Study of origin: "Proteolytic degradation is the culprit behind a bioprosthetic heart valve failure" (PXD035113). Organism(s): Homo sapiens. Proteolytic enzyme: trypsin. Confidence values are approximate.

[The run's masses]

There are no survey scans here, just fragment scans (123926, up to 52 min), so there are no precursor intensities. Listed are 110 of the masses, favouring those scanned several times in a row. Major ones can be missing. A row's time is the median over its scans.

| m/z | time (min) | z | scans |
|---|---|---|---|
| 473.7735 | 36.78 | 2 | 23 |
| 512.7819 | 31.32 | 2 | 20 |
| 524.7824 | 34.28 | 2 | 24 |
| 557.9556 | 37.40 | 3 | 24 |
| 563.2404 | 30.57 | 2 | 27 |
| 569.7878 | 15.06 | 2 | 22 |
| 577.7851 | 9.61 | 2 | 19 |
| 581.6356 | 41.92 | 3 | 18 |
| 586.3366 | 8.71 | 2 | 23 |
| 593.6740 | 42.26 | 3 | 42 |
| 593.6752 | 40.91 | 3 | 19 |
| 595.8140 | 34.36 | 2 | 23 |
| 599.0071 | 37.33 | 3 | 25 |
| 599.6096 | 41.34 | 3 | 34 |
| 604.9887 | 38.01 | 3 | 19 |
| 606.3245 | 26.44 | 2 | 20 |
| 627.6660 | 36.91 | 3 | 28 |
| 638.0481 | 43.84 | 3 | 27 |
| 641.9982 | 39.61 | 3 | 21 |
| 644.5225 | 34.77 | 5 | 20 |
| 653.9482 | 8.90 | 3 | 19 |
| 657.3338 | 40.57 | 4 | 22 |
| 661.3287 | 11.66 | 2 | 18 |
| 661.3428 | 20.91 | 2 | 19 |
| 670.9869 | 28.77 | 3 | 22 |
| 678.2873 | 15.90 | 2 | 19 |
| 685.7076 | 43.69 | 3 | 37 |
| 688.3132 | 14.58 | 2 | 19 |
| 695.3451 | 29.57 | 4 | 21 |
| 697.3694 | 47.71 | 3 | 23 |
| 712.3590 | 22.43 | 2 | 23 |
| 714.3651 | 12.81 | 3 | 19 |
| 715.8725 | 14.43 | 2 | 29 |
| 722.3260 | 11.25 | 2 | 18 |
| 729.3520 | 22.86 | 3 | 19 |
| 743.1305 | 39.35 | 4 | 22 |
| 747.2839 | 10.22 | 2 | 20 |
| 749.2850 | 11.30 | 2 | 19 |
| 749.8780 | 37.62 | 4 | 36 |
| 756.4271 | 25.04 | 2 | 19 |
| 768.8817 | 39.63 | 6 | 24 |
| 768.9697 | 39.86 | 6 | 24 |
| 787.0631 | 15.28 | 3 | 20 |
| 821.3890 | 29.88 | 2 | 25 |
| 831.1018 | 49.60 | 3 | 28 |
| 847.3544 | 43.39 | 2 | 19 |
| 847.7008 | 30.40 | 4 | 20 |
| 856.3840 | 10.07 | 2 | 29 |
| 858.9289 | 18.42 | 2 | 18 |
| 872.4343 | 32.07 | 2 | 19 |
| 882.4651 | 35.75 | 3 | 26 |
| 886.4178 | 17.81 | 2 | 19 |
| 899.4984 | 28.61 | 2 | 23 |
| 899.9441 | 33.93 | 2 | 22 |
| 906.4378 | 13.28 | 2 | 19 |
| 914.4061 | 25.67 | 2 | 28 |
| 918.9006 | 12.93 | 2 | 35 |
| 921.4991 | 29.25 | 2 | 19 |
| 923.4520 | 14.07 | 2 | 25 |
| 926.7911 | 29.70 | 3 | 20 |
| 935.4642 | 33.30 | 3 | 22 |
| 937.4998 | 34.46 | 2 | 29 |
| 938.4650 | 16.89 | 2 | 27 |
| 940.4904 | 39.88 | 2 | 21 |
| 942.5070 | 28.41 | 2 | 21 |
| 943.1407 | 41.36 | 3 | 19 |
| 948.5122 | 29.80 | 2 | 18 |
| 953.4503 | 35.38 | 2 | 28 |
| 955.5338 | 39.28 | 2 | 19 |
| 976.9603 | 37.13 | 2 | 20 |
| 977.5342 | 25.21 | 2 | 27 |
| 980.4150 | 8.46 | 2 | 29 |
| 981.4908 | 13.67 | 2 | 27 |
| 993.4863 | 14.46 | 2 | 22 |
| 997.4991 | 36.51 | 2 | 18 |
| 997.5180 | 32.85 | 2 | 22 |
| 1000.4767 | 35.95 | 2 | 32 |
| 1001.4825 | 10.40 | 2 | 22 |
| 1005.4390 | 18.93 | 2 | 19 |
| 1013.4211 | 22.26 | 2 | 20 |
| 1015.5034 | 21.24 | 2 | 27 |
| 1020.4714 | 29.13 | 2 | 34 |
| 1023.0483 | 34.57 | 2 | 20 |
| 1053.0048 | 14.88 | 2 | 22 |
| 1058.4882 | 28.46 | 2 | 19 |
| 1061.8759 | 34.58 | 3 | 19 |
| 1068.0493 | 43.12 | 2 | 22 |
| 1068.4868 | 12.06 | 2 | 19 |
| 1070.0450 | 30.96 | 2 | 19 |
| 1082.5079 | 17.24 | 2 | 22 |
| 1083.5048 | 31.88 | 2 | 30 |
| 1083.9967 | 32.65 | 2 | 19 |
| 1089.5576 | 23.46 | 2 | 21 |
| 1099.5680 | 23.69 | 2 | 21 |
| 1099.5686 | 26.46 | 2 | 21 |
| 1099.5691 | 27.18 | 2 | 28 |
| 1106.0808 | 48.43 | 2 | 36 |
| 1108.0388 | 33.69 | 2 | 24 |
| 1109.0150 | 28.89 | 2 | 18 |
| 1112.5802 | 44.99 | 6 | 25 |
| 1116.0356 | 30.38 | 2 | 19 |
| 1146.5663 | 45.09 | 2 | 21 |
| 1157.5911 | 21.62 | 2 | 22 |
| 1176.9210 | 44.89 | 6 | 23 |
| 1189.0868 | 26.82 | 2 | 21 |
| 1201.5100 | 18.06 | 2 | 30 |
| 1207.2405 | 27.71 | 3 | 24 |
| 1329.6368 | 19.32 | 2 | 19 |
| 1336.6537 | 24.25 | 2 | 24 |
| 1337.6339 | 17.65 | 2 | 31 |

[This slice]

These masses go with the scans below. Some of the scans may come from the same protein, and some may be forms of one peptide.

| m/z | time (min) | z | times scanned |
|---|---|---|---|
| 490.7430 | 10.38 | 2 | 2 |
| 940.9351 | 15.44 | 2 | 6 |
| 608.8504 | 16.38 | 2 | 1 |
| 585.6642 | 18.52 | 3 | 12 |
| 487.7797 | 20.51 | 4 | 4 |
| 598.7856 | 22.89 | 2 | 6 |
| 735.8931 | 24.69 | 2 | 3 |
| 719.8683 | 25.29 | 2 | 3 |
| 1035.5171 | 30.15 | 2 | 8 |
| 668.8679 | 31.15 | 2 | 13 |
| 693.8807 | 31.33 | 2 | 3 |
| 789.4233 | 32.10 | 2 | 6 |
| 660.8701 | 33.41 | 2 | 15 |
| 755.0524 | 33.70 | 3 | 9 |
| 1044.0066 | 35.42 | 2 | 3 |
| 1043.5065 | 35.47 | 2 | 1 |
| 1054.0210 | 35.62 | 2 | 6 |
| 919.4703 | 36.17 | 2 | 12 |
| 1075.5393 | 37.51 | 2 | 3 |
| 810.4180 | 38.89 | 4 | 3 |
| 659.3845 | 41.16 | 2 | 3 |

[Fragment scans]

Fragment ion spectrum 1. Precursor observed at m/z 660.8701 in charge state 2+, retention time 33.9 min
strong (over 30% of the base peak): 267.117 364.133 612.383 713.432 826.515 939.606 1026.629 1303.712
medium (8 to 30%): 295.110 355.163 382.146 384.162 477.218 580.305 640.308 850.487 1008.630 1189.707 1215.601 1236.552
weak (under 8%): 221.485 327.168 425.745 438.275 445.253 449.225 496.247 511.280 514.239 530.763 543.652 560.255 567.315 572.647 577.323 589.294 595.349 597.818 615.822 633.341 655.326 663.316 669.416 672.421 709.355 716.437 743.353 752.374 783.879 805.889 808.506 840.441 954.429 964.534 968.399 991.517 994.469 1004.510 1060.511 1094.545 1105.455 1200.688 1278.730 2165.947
Peaks accounted for: {"y5+": 612.383, "y6+ +T": 713.432, "y7+ +I": 826.515, "y8+ +I": 939.606, "y9+ +S": 1026.629, "y10+ +Y": 1189.707, "y10++": 595.349, "b2+ +MY": 295.110, "b3+ +S": 382.146, "b6+ +IIT": 709.355, "y7-H2O+": 808.506, "y9-H2O+": 1008.630, "b3-H2O+": 364.133, "b4-H2O+": 477.218, "a2+": 267.117}
Proposed sequence: MYSIITPNILR (0.99)
Source protein: Complement C3 (C3, P01024)

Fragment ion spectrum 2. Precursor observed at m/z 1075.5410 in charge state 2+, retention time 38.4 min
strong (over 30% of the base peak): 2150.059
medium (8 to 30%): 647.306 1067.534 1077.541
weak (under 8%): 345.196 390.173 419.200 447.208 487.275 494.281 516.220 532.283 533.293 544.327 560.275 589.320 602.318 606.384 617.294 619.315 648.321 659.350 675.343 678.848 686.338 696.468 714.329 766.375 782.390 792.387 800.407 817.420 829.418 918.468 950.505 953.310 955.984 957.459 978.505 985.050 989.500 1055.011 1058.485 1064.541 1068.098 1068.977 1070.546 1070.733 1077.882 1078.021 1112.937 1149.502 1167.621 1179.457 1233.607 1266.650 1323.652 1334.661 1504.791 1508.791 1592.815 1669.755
Peaks accounted for: {"y7+": 659.350, "y13+": 1266.650, "y16++ +EAP": 782.390, "b11+": 1077.541, "b13+ +PC[+57.0215]": 1334.661, "y10-H2O+": 957.459}
Proposed sequence: MGRAGLEAPPPPC[+57.0215]GVTGTPGAR selected as M+1 (0.60)
Source protein: Isoform 2 of Hydroxyacyl-coenzyme A dehydrogenase, mitochondrial (HADH, Q16836-2), if the peptide is right

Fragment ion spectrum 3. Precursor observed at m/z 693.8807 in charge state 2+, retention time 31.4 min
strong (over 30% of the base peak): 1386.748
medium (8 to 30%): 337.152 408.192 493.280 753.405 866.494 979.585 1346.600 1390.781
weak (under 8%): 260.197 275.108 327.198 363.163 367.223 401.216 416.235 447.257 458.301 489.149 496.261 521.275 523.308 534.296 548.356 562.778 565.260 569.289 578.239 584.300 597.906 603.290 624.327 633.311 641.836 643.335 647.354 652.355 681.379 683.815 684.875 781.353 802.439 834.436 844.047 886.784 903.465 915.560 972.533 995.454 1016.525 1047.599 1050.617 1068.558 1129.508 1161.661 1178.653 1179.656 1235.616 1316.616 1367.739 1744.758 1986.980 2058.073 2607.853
Peaks accounted for: {"y4+": 652.355, "y5+ +T": 753.405, "y6+ +I": 866.494, "y7+ +I": 979.585, "y8+ +A": 1050.617, "y9+ +Q": 1178.653, "b3+ +[-17.0265]-QPQ": 337.152, "b4+ +A": 408.192, "b5+ +I": 521.275, "y9-NH3+": 1161.661, "b8-H2O+": 903.465, "a5+": 493.280, "precursor-H2O++": 684.875, "y9+ M+1": 1179.656}
Proposed sequence: [-17.0265]-QPQAIITWYKR (0.99)
Source protein: Basement membrane-specific heparan sulfate proteoglycan core protein (HSPG2, P98160)

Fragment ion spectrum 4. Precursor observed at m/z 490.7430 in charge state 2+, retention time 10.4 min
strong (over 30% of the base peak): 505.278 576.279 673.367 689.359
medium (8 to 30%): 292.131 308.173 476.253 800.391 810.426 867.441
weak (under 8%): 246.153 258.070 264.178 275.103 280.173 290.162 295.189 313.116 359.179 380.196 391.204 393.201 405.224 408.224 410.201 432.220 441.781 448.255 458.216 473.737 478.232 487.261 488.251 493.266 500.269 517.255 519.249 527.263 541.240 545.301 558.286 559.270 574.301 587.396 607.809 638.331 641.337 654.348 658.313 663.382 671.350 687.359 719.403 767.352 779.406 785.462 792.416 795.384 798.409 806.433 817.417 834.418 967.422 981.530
Peaks accounted for: {"y2+ +AR": 246.153, "y4+ +GE": 432.220, "y5+ +S": 519.249, "y6+ +G": 576.279, "y7+ +L": 689.359, "y8+ +Q": 817.417, "b2+ +YQ": 292.131, "y7-H2O+": 671.350, "y8-NH3+": 800.391, "b2-NH3+": 275.103}
Proposed sequence: YQLGSGEAR (0.99)
Source protein: Basement membrane-specific heparan sulfate proteoglycan core protein (HSPG2, P98160)
Another precursor seems to contribute: IGHPAPNFK/2 at m/z 490.77, with b3+ 308.173, b4+ 405.224, y3+ 408.224, y4+ 505.278, y6+ 673.367, b7+ 687.359, y7+ 810.426

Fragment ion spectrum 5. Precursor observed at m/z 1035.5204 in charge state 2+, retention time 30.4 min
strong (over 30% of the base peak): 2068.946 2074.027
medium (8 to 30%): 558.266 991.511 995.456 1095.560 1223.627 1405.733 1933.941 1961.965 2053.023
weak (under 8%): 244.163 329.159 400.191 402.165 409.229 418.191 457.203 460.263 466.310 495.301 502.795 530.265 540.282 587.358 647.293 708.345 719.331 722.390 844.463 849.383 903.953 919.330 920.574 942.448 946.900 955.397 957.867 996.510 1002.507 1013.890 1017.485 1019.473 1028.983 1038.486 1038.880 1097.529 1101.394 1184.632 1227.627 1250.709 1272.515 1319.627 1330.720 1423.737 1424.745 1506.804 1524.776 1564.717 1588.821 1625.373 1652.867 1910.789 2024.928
Peaks accounted for: {"y5+": 418.191, "y7+ +TQ": 647.293, "b5+": 466.310, "b10+": 996.510, "b11+ +V": 1095.560, "b12+ +Q": 1223.627, "b14+ +SL": 1423.737, "b15+ +T": 1524.776, "b16+ +Q": 1652.867, "b14-H2O+": 1405.733, "b15-H2O+": 1506.804, "b14+ M+1": 1424.745}
Proposed sequence: VPVAVQGEDTVQSLTQGDGVA (0.85)
Source protein: Complement C3 (C3, P01024)

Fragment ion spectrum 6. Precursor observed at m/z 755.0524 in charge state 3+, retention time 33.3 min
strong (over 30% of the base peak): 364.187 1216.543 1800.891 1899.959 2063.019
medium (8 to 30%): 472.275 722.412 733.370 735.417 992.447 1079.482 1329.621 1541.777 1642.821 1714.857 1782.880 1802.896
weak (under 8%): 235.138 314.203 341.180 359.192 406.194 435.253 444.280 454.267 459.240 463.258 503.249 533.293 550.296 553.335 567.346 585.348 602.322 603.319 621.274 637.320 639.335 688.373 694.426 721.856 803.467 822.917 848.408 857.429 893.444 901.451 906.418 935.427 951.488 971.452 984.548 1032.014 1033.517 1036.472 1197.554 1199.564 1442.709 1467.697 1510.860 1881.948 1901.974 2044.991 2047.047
Peaks accounted for: {"y5+": 602.322, "y6+ +M": 733.370, "y8+ +SD": 935.427, "y9+ +G": 992.447, "y10+ +S": 1079.482, "y11+ +H": 1216.543, "y12+ +L": 1329.621, "y13+ +I": 1442.709, "y13++": 721.856, "y14+ +V": 1541.777, "y15+ +T": 1642.821, "y16++ +A": 857.429, "y17+ +S": 1800.891, "y18+ +V": 1899.959, "y19+ +Y": 2063.019, "y19++": 1032.014, "b3+ +SLY": 364.187, "b4+ +V": 463.258, "y17-H2O+": 1782.880, "y18-H2O+": 1881.948, "y19-H2O+": 2044.991, "b6-H2O+": 603.319, "int(VSAT)": 359.192}
Proposed sequence: SLYVSATVILHSGSDMVQAER (0.99)
Source protein: Complement C3 (C3, P01024)

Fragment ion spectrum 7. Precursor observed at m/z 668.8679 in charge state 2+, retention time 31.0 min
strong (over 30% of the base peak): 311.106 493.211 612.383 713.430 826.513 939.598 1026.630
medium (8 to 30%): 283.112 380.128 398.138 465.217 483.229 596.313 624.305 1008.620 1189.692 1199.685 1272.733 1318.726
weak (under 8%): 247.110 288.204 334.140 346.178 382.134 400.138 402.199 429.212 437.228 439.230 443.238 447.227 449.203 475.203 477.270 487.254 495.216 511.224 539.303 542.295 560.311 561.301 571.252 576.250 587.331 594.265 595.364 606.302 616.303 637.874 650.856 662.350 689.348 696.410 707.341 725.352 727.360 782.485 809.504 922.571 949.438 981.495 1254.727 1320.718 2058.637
Against scan 1, this peptide measures about 16.00 Da heavier. Recurring here: that scan's y5+, y6+, y7+, y8+, y9+ and y10+. Moved by the same mass: scan 1's b2+ to 311.106, b3+ to 398.138, b6+ to 725.352.
Peaks accounted for: {"y2+ +LR": 288.204, "y5+ +PNI": 612.383, "y6+ +T": 713.430, "y7+ +I": 826.513, "y8+ +I": 939.598, "y9+ +S": 1026.630, "y10+ +Y": 1189.692, "b2+ +M[+15.9949]Y": 311.106, "b3+ +S": 398.138, "b4+ +I": 511.224, "b5+ +I": 624.305, "b6+ +T": 725.352, "y6-NH3+": 696.410, "y8-NH3+": 922.571, "y9-H2O+": 1008.620, "b2-CH4SO+": 247.110, "b3-CH4SO+": 334.140, "b3-H2O+": 380.128, "b4-CH4SO+": 447.227, "b4-H2O+": 493.211, "b5-CH4SO+": 560.311, "b6-H2O+": 707.341, "a2+": 283.112, "a4+": 483.229, "a5+": 596.313, "int(YSII)": 477.270}
Proposed sequence: M[+15.9949]YSIITPNILR (0.99)
Source protein: Complement C3 (C3, P01024)

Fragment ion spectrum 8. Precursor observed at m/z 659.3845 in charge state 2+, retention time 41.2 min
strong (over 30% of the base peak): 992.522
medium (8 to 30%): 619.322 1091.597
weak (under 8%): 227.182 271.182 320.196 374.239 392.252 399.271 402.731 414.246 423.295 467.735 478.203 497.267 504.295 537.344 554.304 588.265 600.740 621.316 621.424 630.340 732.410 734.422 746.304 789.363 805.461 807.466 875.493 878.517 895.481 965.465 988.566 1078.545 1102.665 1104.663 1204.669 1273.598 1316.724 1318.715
Peaks accounted for: {"y5+": 619.322, "y6+ +L": 732.410, "y7+ +Y": 895.481, "y8+ +P": 992.522, "y9+ +V": 1091.597, "y10+ +L": 1204.669, "b4+": 423.295}
Proposed sequence: LLVPYLMEAIR (0.99)
Source protein: Isoform 2 of Hydroxyacyl-coenzyme A dehydrogenase, mitochondrial (HADH, Q16836-2) (or a close relative)

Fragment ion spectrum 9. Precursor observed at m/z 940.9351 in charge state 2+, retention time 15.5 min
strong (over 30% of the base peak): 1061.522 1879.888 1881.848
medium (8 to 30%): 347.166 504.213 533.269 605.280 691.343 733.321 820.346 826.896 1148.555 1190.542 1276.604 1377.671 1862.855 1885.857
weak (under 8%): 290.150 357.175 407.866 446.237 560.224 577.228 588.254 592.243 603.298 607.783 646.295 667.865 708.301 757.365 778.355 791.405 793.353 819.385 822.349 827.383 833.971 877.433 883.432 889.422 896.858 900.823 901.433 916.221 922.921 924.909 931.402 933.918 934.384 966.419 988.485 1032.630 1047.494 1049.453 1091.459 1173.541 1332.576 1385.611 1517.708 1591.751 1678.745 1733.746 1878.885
Peaks accounted for: {"y2+ +DR": 290.150, "y3+ +G": 347.166, "y4+ +V": 446.237, "y5+ +S": 533.269, "y7+ +SA": 691.343, "y9+ +SV": 877.433, "y11+ +PS": 1061.522, "y12+ +S": 1148.555, "y13+ +Q": 1276.604, "y14+ +T": 1377.671, "y16++ +QM[+15.9949]": 826.896, "y17++ +I": 883.432, "b3+ +DIQ": 357.175, "b4+ +M[+15.9949]": 504.213, "b6+ +TQ": 733.321, "b7+ +S": 820.346, "b10+ +PSS": 1091.459, "b11+ +V": 1190.542, "b16+": 1591.751, "b15-NH3+": 1517.708}
Proposed sequence: DIQM[+15.9949]TQSPSSVSASVGDR (0.99)
Source protein: Immunoglobulin kappa variable 1D-12 (IGKV1D-12, P01611) (or a close relative)

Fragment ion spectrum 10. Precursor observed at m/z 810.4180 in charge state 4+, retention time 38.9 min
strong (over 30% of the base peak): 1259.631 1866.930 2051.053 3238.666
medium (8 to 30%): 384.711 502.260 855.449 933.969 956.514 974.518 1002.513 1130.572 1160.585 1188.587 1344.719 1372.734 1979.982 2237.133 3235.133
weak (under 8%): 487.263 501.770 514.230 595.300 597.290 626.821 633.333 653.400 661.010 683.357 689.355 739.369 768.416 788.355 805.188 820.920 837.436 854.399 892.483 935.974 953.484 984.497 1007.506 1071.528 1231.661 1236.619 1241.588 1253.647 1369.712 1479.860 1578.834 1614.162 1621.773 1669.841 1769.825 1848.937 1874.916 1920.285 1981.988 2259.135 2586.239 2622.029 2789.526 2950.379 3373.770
Peaks accounted for: {"y7+": 739.369, "y8+ +D": 854.399, "y9+ +V": 953.484, "y12++ +GNK": 626.821, "y13++ +L": 683.357, "y15++ +QF": 820.920, "y17+ +PE": 1866.930, "y17++": 933.969, "y18+ +L": 1979.982, "y19+ +A": 2051.053, "y20+ +W": 2237.133, "y23+ +DSF": 2586.239, "b5+": 653.400, "b6+ +D": 768.416, "b6++": 384.711, "b7+ +S": 855.449, "b8+ +F": 1002.513, "b8++": 501.770, "b9+ +W": 1188.587, "b10+ +A": 1259.631, "b11+ +L": 1372.734, "b26+++": 984.497, "y17-H2O+": 1848.937, "b7-H2O+": 837.436, "a8+": 974.518, "a11+": 1344.719}
Proposed sequence: RFLVHDSFWALPEQFLGNKVDSYGGSLR (0.99)
Source protein: Basement membrane-specific heparan sulfate proteoglycan core protein (HSPG2, P98160)

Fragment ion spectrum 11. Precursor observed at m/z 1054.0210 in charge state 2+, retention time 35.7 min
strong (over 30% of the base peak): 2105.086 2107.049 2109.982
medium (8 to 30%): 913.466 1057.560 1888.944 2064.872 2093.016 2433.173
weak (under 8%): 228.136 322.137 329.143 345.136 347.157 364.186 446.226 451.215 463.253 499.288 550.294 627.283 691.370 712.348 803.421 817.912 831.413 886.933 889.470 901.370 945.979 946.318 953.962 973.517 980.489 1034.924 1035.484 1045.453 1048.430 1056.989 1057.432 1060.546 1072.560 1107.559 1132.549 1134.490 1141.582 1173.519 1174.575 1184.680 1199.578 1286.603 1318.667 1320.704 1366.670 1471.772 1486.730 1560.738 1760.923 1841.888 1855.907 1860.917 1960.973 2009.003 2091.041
Relative to scan 6, the neutral mass is about 156.11 Da lighter. The peaks in common include that scan's b3+ and b4+. Moved by the same mass, divided by the ion's charge: scan 6's y5+ to 446.226 (y4+ here), y12+ to 1173.519 (y11+ here), y13+ to 1286.603 (y12+ here), y15+ to 1486.730 (y14+ here), y19++ to 953.962 (y18++ here).
Peaks accounted for: {"y3+ +QAE": 347.157, "y4+ +V": 446.226, "y11+": 1173.519, "y12+ +I": 1286.603, "y14+ +TV": 1486.730, "y18++": 953.962, "b3+ +SLY": 364.186, "b4+ +V": 463.253, "b5+ +S": 550.294, "b11+": 1184.680, "b16++": 831.413, "b17+ +V": 1760.923, "b18+ +Q": 1888.944, "b19++ +A": 980.489, "y3-H2O+": 329.143, "b8-H2O+": 803.421}
Proposed sequence: SLYVSATVILHSGSDMVQAE (0.90)
Source protein: Complement C3 (C3, P01024)

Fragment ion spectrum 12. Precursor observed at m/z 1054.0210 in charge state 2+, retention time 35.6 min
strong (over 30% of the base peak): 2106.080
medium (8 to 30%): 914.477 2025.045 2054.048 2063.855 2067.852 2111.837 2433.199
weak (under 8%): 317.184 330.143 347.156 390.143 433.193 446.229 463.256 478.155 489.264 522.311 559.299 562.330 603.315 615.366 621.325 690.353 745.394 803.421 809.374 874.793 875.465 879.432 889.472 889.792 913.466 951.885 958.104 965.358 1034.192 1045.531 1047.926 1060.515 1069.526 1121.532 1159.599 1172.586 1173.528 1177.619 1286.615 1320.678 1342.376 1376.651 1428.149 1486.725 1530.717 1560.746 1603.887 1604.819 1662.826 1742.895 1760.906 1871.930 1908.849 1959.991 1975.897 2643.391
The same precursor as scan 11 and at about the same time. Shared peaks include scan 11's b4+, b17+, y3+, y4+, y11+, y12+ and y14+.
Peaks accounted for: {"y3+ +QAE": 347.156, "y4+ +V": 446.229, "y11+": 1173.528, "y12+ +I": 1286.615, "y14+ +TV": 1486.725, "b4+": 463.256, "b6+ +SA": 621.325, "b17+": 1760.906, "b19+ +QA": 1959.991, "b6-H2O+": 603.315, "b8-H2O+": 803.421, "b17-H2O+": 1742.895, "b18-NH3+": 1871.930}
Proposed sequence: SLYVSATVILHSGSDMVQAE (0.90)
Source protein: Complement C3 (C3, P01024)

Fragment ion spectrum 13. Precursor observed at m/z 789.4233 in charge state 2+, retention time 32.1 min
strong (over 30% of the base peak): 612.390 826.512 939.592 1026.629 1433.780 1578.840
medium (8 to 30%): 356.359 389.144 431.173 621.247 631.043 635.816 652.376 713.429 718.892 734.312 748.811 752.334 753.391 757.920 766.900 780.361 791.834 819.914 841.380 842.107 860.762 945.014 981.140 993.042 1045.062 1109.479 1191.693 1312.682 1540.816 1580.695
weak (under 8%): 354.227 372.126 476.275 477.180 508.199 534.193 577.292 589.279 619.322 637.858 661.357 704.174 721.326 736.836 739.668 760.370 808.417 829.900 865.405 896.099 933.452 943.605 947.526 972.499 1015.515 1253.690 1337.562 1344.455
Compared with scan 7, the neutral mass is about 241.11 Da heavier. Recurring here: scan 7's y5+, y6+, y7+, y8+ and y9+. Moved by the same mass: that scan's b4+ to 752.334 (b7+ here), b5+ to 865.405 (b8+ here).
Peaks accounted for: {"y5+": 612.390, "y6+ +T": 713.429, "y7+ +I": 826.512, "y8+ +I": 939.592, "y9+ +S": 1026.629, "y12+ +PM[+15.9949]Y": 1433.780, "b4+": 389.144, "b7+ +YSI": 752.334, "b8+ +I": 865.405, "b5-H2O+": 534.193, "b7-H2O+": 734.312}
Proposed sequence: GSPM[+15.9949]YSIITPNILR (0.70); alternatively GSP[+15.9949]MYSIITPNILR (0.30)
Source protein: Complement C3 (C3, P01024)

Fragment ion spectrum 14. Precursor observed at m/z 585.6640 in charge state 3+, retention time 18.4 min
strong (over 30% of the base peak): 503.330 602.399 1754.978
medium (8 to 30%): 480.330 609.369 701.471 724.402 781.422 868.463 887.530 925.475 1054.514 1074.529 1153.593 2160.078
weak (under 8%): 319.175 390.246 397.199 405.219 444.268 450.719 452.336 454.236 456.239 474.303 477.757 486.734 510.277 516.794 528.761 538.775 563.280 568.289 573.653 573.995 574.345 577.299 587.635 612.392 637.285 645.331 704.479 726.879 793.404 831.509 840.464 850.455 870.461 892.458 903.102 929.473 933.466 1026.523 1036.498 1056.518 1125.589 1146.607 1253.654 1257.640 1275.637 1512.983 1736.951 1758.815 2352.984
Peaks accounted for: {"y3+ +SRK": 390.246, "y4+ +L": 503.330, "y5+ +V": 602.399, "y6+ +V": 701.471, "y8+ +GE": 887.530, "y8++": 444.268, "y11+ +DGS": 1146.607, "y12+ +E": 1275.637, "b4+": 480.330, "b5+ +E": 609.369, "b6+ +D": 724.402, "b7+ +G": 781.422, "b8+ +S": 868.463, "b9+ +G": 925.475, "b10+ +E": 1054.514, "b11+ +V": 1153.593, "b11++": 577.299, "b14++ +VLS": 726.879, "y12-H2O+": 1257.640, "b8-H2O+": 850.455, "b9-H2O++": 454.236, "b10-H2O+": 1036.498, "b11-H2O++": 568.289, "a4+": 452.336, "a10+": 1026.523, "a11+": 1125.589, "precursor+": 1754.978}
Proposed sequence: RIPIEDGSGEVVLSRK (0.99)
Source protein: Complement C3 (C3, P01024)

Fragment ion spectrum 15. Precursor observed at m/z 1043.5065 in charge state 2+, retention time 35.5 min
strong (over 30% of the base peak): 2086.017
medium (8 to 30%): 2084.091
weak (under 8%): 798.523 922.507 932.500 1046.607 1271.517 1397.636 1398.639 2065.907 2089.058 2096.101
Peaks accounted for: {"y11+": 1397.636, "b8+": 932.500, "y11+ M+1": 1398.639}
Proposed sequence: LMMSLLKDDVYC[+57.0215]ELAER (0.60)
Source protein: Coiled-coil domain-containing protein 80 (CCDC80, Q76M96), if the peptide is right

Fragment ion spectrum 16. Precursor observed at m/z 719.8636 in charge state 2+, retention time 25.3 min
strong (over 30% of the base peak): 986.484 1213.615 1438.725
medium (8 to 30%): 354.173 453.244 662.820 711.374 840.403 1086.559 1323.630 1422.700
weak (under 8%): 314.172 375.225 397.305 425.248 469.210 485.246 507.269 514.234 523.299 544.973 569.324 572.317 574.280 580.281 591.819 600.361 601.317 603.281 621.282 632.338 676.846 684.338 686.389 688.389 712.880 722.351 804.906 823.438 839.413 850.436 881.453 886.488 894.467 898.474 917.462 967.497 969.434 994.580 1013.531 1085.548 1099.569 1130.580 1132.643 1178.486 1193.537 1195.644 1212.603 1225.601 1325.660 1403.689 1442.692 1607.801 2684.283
Peaks accounted for: {"y3+ +EVK": 375.225, "y7+": 839.413, "y8+ +F": 986.484, "y9+ +V": 1085.548, "y10+ +Q": 1213.615, "b3+ +PQQ": 354.173, "b4+ +V": 453.244, "b10+": 1193.537, "y11-NH3++": 662.820, "a4+": 425.248, "precursor+": 1438.725}
Proposed sequence: PQQVFSTEFEVK (0.99)
Source protein: Complement C3 (C3, P01024)

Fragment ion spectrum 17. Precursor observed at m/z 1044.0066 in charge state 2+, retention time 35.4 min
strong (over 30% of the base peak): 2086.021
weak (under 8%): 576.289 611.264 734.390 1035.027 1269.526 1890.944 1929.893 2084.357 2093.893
Peaks accounted for: {"y10+": 1269.526, "b5+": 576.289}
Proposed sequence: LMMSLLKDDVYC[+57.0215]ELAER selected as M+1 (0.60)
Source protein: Coiled-coil domain-containing protein 80 (CCDC80, Q76M96), if the peptide is right

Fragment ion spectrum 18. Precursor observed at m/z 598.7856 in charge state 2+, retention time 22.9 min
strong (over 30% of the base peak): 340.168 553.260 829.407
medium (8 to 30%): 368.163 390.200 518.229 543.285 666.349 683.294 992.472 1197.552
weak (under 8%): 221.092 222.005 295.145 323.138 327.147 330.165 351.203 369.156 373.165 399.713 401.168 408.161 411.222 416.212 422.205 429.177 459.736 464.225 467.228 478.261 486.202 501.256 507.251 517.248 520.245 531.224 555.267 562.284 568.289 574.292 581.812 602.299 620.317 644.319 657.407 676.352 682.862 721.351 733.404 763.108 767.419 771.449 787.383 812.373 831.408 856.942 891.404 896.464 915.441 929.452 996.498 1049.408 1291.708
Peaks accounted for: {"y3+ +NEK": 390.200, "y4+ +Y": 553.260, "y5+ +I": 666.349, "y6+ +Y": 829.407, "y7+ +Y": 992.472, "b2+ +[+57.0215]-FY": 368.163, "b3+ +Y": 531.224, "b4+ +I": 644.319, "y3-NH3+": 373.165, "y6-NH3+": 812.373, "a2+": 340.168, "int(IYNE)": 520.245}
Proposed sequence: [+57.0215]-FYYIYNEK (0.85)
Source protein: Complement C3 (C3, P01024)

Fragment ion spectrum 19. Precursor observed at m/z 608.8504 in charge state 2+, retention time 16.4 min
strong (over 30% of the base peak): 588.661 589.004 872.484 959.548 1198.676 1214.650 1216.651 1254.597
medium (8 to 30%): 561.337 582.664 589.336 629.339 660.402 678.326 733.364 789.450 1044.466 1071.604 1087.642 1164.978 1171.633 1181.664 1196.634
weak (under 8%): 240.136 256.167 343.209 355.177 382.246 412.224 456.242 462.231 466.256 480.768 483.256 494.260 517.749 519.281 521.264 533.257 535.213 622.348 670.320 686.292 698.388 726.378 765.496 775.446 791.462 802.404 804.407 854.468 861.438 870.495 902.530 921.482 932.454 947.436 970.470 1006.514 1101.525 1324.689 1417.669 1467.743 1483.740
Peaks accounted for: {"y5+": 561.337, "y6+ +V": 660.402, "y7+ +E": 789.450, "y8+ +L": 902.530, "y9+ +G": 959.548, "y10+ +K": 1087.642, "b8+": 870.495, "b2-H2O+": 240.136}
Proposed sequence: EKGLEVTITAR (0.90)
Source protein: Complement C3 (C3, P01024)

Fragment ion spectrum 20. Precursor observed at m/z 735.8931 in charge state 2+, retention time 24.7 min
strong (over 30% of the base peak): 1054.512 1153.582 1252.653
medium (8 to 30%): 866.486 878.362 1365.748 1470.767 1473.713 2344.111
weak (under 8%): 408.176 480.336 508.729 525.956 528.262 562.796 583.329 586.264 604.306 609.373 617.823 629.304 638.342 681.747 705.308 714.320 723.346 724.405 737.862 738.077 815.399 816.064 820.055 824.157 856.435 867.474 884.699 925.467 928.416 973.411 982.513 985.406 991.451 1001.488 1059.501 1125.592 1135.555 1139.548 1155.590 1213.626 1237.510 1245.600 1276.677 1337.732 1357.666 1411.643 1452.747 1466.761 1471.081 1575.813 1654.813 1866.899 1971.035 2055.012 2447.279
Compared with scan 14, this peptide measures about 284.20 Da lighter. Recurring here: scan 14's b4+, b5+, b6+, b9+, b10+ and b11+. Shifted by that mass: scan 14's y12+ to 991.451 (y10+ here).
Peaks accounted for: {"y10+": 991.451, "b4+": 480.336, "b5+ +E": 609.373, "b6+ +D": 724.405, "b9+ +GSG": 925.467, "b10+ +E": 1054.512, "b11+ +V": 1153.582, "b12+ +V": 1252.653, "b13+ +L": 1365.748, "b11-H2O+": 1135.555, "b12-H2O++": 617.823, "a11+": 1125.592}
Proposed sequence: RIPIEDGSGEVVLS (0.99)
Source protein: Complement C3 (C3, P01024)

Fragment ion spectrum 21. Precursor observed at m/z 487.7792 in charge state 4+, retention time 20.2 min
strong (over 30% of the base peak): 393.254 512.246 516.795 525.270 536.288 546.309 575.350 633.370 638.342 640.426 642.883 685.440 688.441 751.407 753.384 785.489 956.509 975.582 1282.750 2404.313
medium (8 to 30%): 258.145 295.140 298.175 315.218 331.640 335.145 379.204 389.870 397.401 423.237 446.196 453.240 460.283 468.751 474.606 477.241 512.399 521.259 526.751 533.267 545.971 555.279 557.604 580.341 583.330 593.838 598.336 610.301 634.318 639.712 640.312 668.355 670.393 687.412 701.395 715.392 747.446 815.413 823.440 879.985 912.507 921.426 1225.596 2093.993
Peaks accounted for: {"y5+": 575.350, "y6+ +L": 688.441, "y7+ +P": 785.489, "y7++": 393.254, "b2+ +[+57.0215]-LS": 258.145}
Proposed sequence: [+57.0215]-LSINTHPSQKPLSITVR (0.30); alternatively LSINTHPSQK[+57.0215]PLSITVR (0.05)
Source protein: Complement C3 (C3, P01024), if the peptide is right

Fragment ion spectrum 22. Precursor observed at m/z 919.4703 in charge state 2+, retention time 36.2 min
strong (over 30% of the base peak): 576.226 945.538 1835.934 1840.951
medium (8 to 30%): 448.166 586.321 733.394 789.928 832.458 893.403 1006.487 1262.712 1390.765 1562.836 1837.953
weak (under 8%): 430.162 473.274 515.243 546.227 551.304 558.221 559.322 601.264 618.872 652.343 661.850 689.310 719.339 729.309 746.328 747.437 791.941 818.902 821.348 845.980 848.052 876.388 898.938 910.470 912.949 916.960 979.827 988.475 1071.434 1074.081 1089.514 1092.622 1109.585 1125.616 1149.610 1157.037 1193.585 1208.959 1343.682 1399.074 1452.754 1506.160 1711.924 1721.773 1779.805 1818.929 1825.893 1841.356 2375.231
Peaks accounted for: {"y4+": 448.166, "y5+ +Q": 576.226, "y6+ +I": 689.310, "y7+ +G": 746.328, "y8+ +F": 893.403, "y9+ +I": 1006.487, "b6+": 586.321, "b7+ +F": 733.394, "b8+ +V": 832.458, "b9+ +I": 945.538, "b9++": 473.274, "b10+ +F": 1092.622, "b11+ +G": 1149.610, "b12+ +I": 1262.712, "b13+ +Q": 1390.765, "b15+ +DG": 1562.836, "y4-H2O+": 430.162, "y5-H2O+": 558.221, "y7-NH3+": 729.309, "y8-NH3+": 876.388, "y9-H2O+": 988.475, "precursor-H2O++": 910.470}
Proposed sequence: KVEGTAFVIFGIQDGEQ (0.99)
Source protein: Complement C3 (C3, P01024)

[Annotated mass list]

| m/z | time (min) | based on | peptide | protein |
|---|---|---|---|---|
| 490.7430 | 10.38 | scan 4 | YQLGSGEAR | HSPG2 |
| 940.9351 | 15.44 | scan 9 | DIQM[+15.9949]TQSPSSVSASVGDR | IGKV1D-12 (or a close relative) |
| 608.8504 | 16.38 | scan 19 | EKGLEVTITAR | C3 |
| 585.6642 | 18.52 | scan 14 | RIPIEDGSGEVVLSRK | C3 |
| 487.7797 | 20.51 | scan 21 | [+57.0215]-LSINTHPSQKPLSITVR (only a guess) | C3, if the peptide is right |
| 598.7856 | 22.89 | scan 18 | [+57.0215]-FYYIYNEK | C3 |
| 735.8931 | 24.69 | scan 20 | RIPIEDGSGEVVLS | C3 |
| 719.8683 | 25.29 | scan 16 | PQQVFSTEFEVK | C3 |
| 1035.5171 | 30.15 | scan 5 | VPVAVQGEDTVQSLTQGDGVA | C3 |
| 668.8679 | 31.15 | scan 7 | M[+15.9949]YSIITPNILR | C3 |
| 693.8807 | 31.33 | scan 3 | [-17.0265]-QPQAIITWYKR | HSPG2 |
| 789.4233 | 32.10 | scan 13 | GSPM[+15.9949]YSIITPNILR (site uncertain) | C3 |
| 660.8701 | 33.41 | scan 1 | MYSIITPNILR | C3 |
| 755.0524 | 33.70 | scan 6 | SLYVSATVILHSGSDMVQAER | C3 |
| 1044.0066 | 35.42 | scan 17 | LMMSLLKDDVYC[+57.0215]ELAER selected as M+1 (uncertain) | CCDC80, if the peptide is right |
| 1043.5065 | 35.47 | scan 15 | LMMSLLKDDVYC[+57.0215]ELAER (uncertain) | CCDC80, if the peptide is right |
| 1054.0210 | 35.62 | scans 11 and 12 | SLYVSATVILHSGSDMVQAE | C3 |
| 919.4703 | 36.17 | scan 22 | KVEGTAFVIFGIQDGEQ | C3 |
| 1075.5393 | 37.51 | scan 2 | MGRAGLEAPPPPC[+57.0215]GVTGTPGAR selected as M+1 (uncertain) | HADH, if the peptide is right |
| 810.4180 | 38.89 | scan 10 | RFLVHDSFWALPEQFLGNKVDSYGGSLR | HSPG2 |
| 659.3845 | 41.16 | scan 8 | LLVPYLMEAIR | HADH (or a close relative) |

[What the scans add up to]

- Scans 1, 5, 6, 7, 11, 12, 13, 14, 16, 18, 19, 20 and 22: 11 peptides of Complement C3 (C3, P01024). These scans cover residues 22-35, 214-225, 242-258, 264-280, 290-305, 323-343 and 387-407 of its 1663 residues. Scan 21 may belong here too.
- Scans 3, 4 and 10: 3 peptides of Basement membrane-specific heparan sulfate proteoglycan core protein (HSPG2, P98160). These scans cover residues 588-615, 2656-2666 and 4273-4281 of its 4391 residues.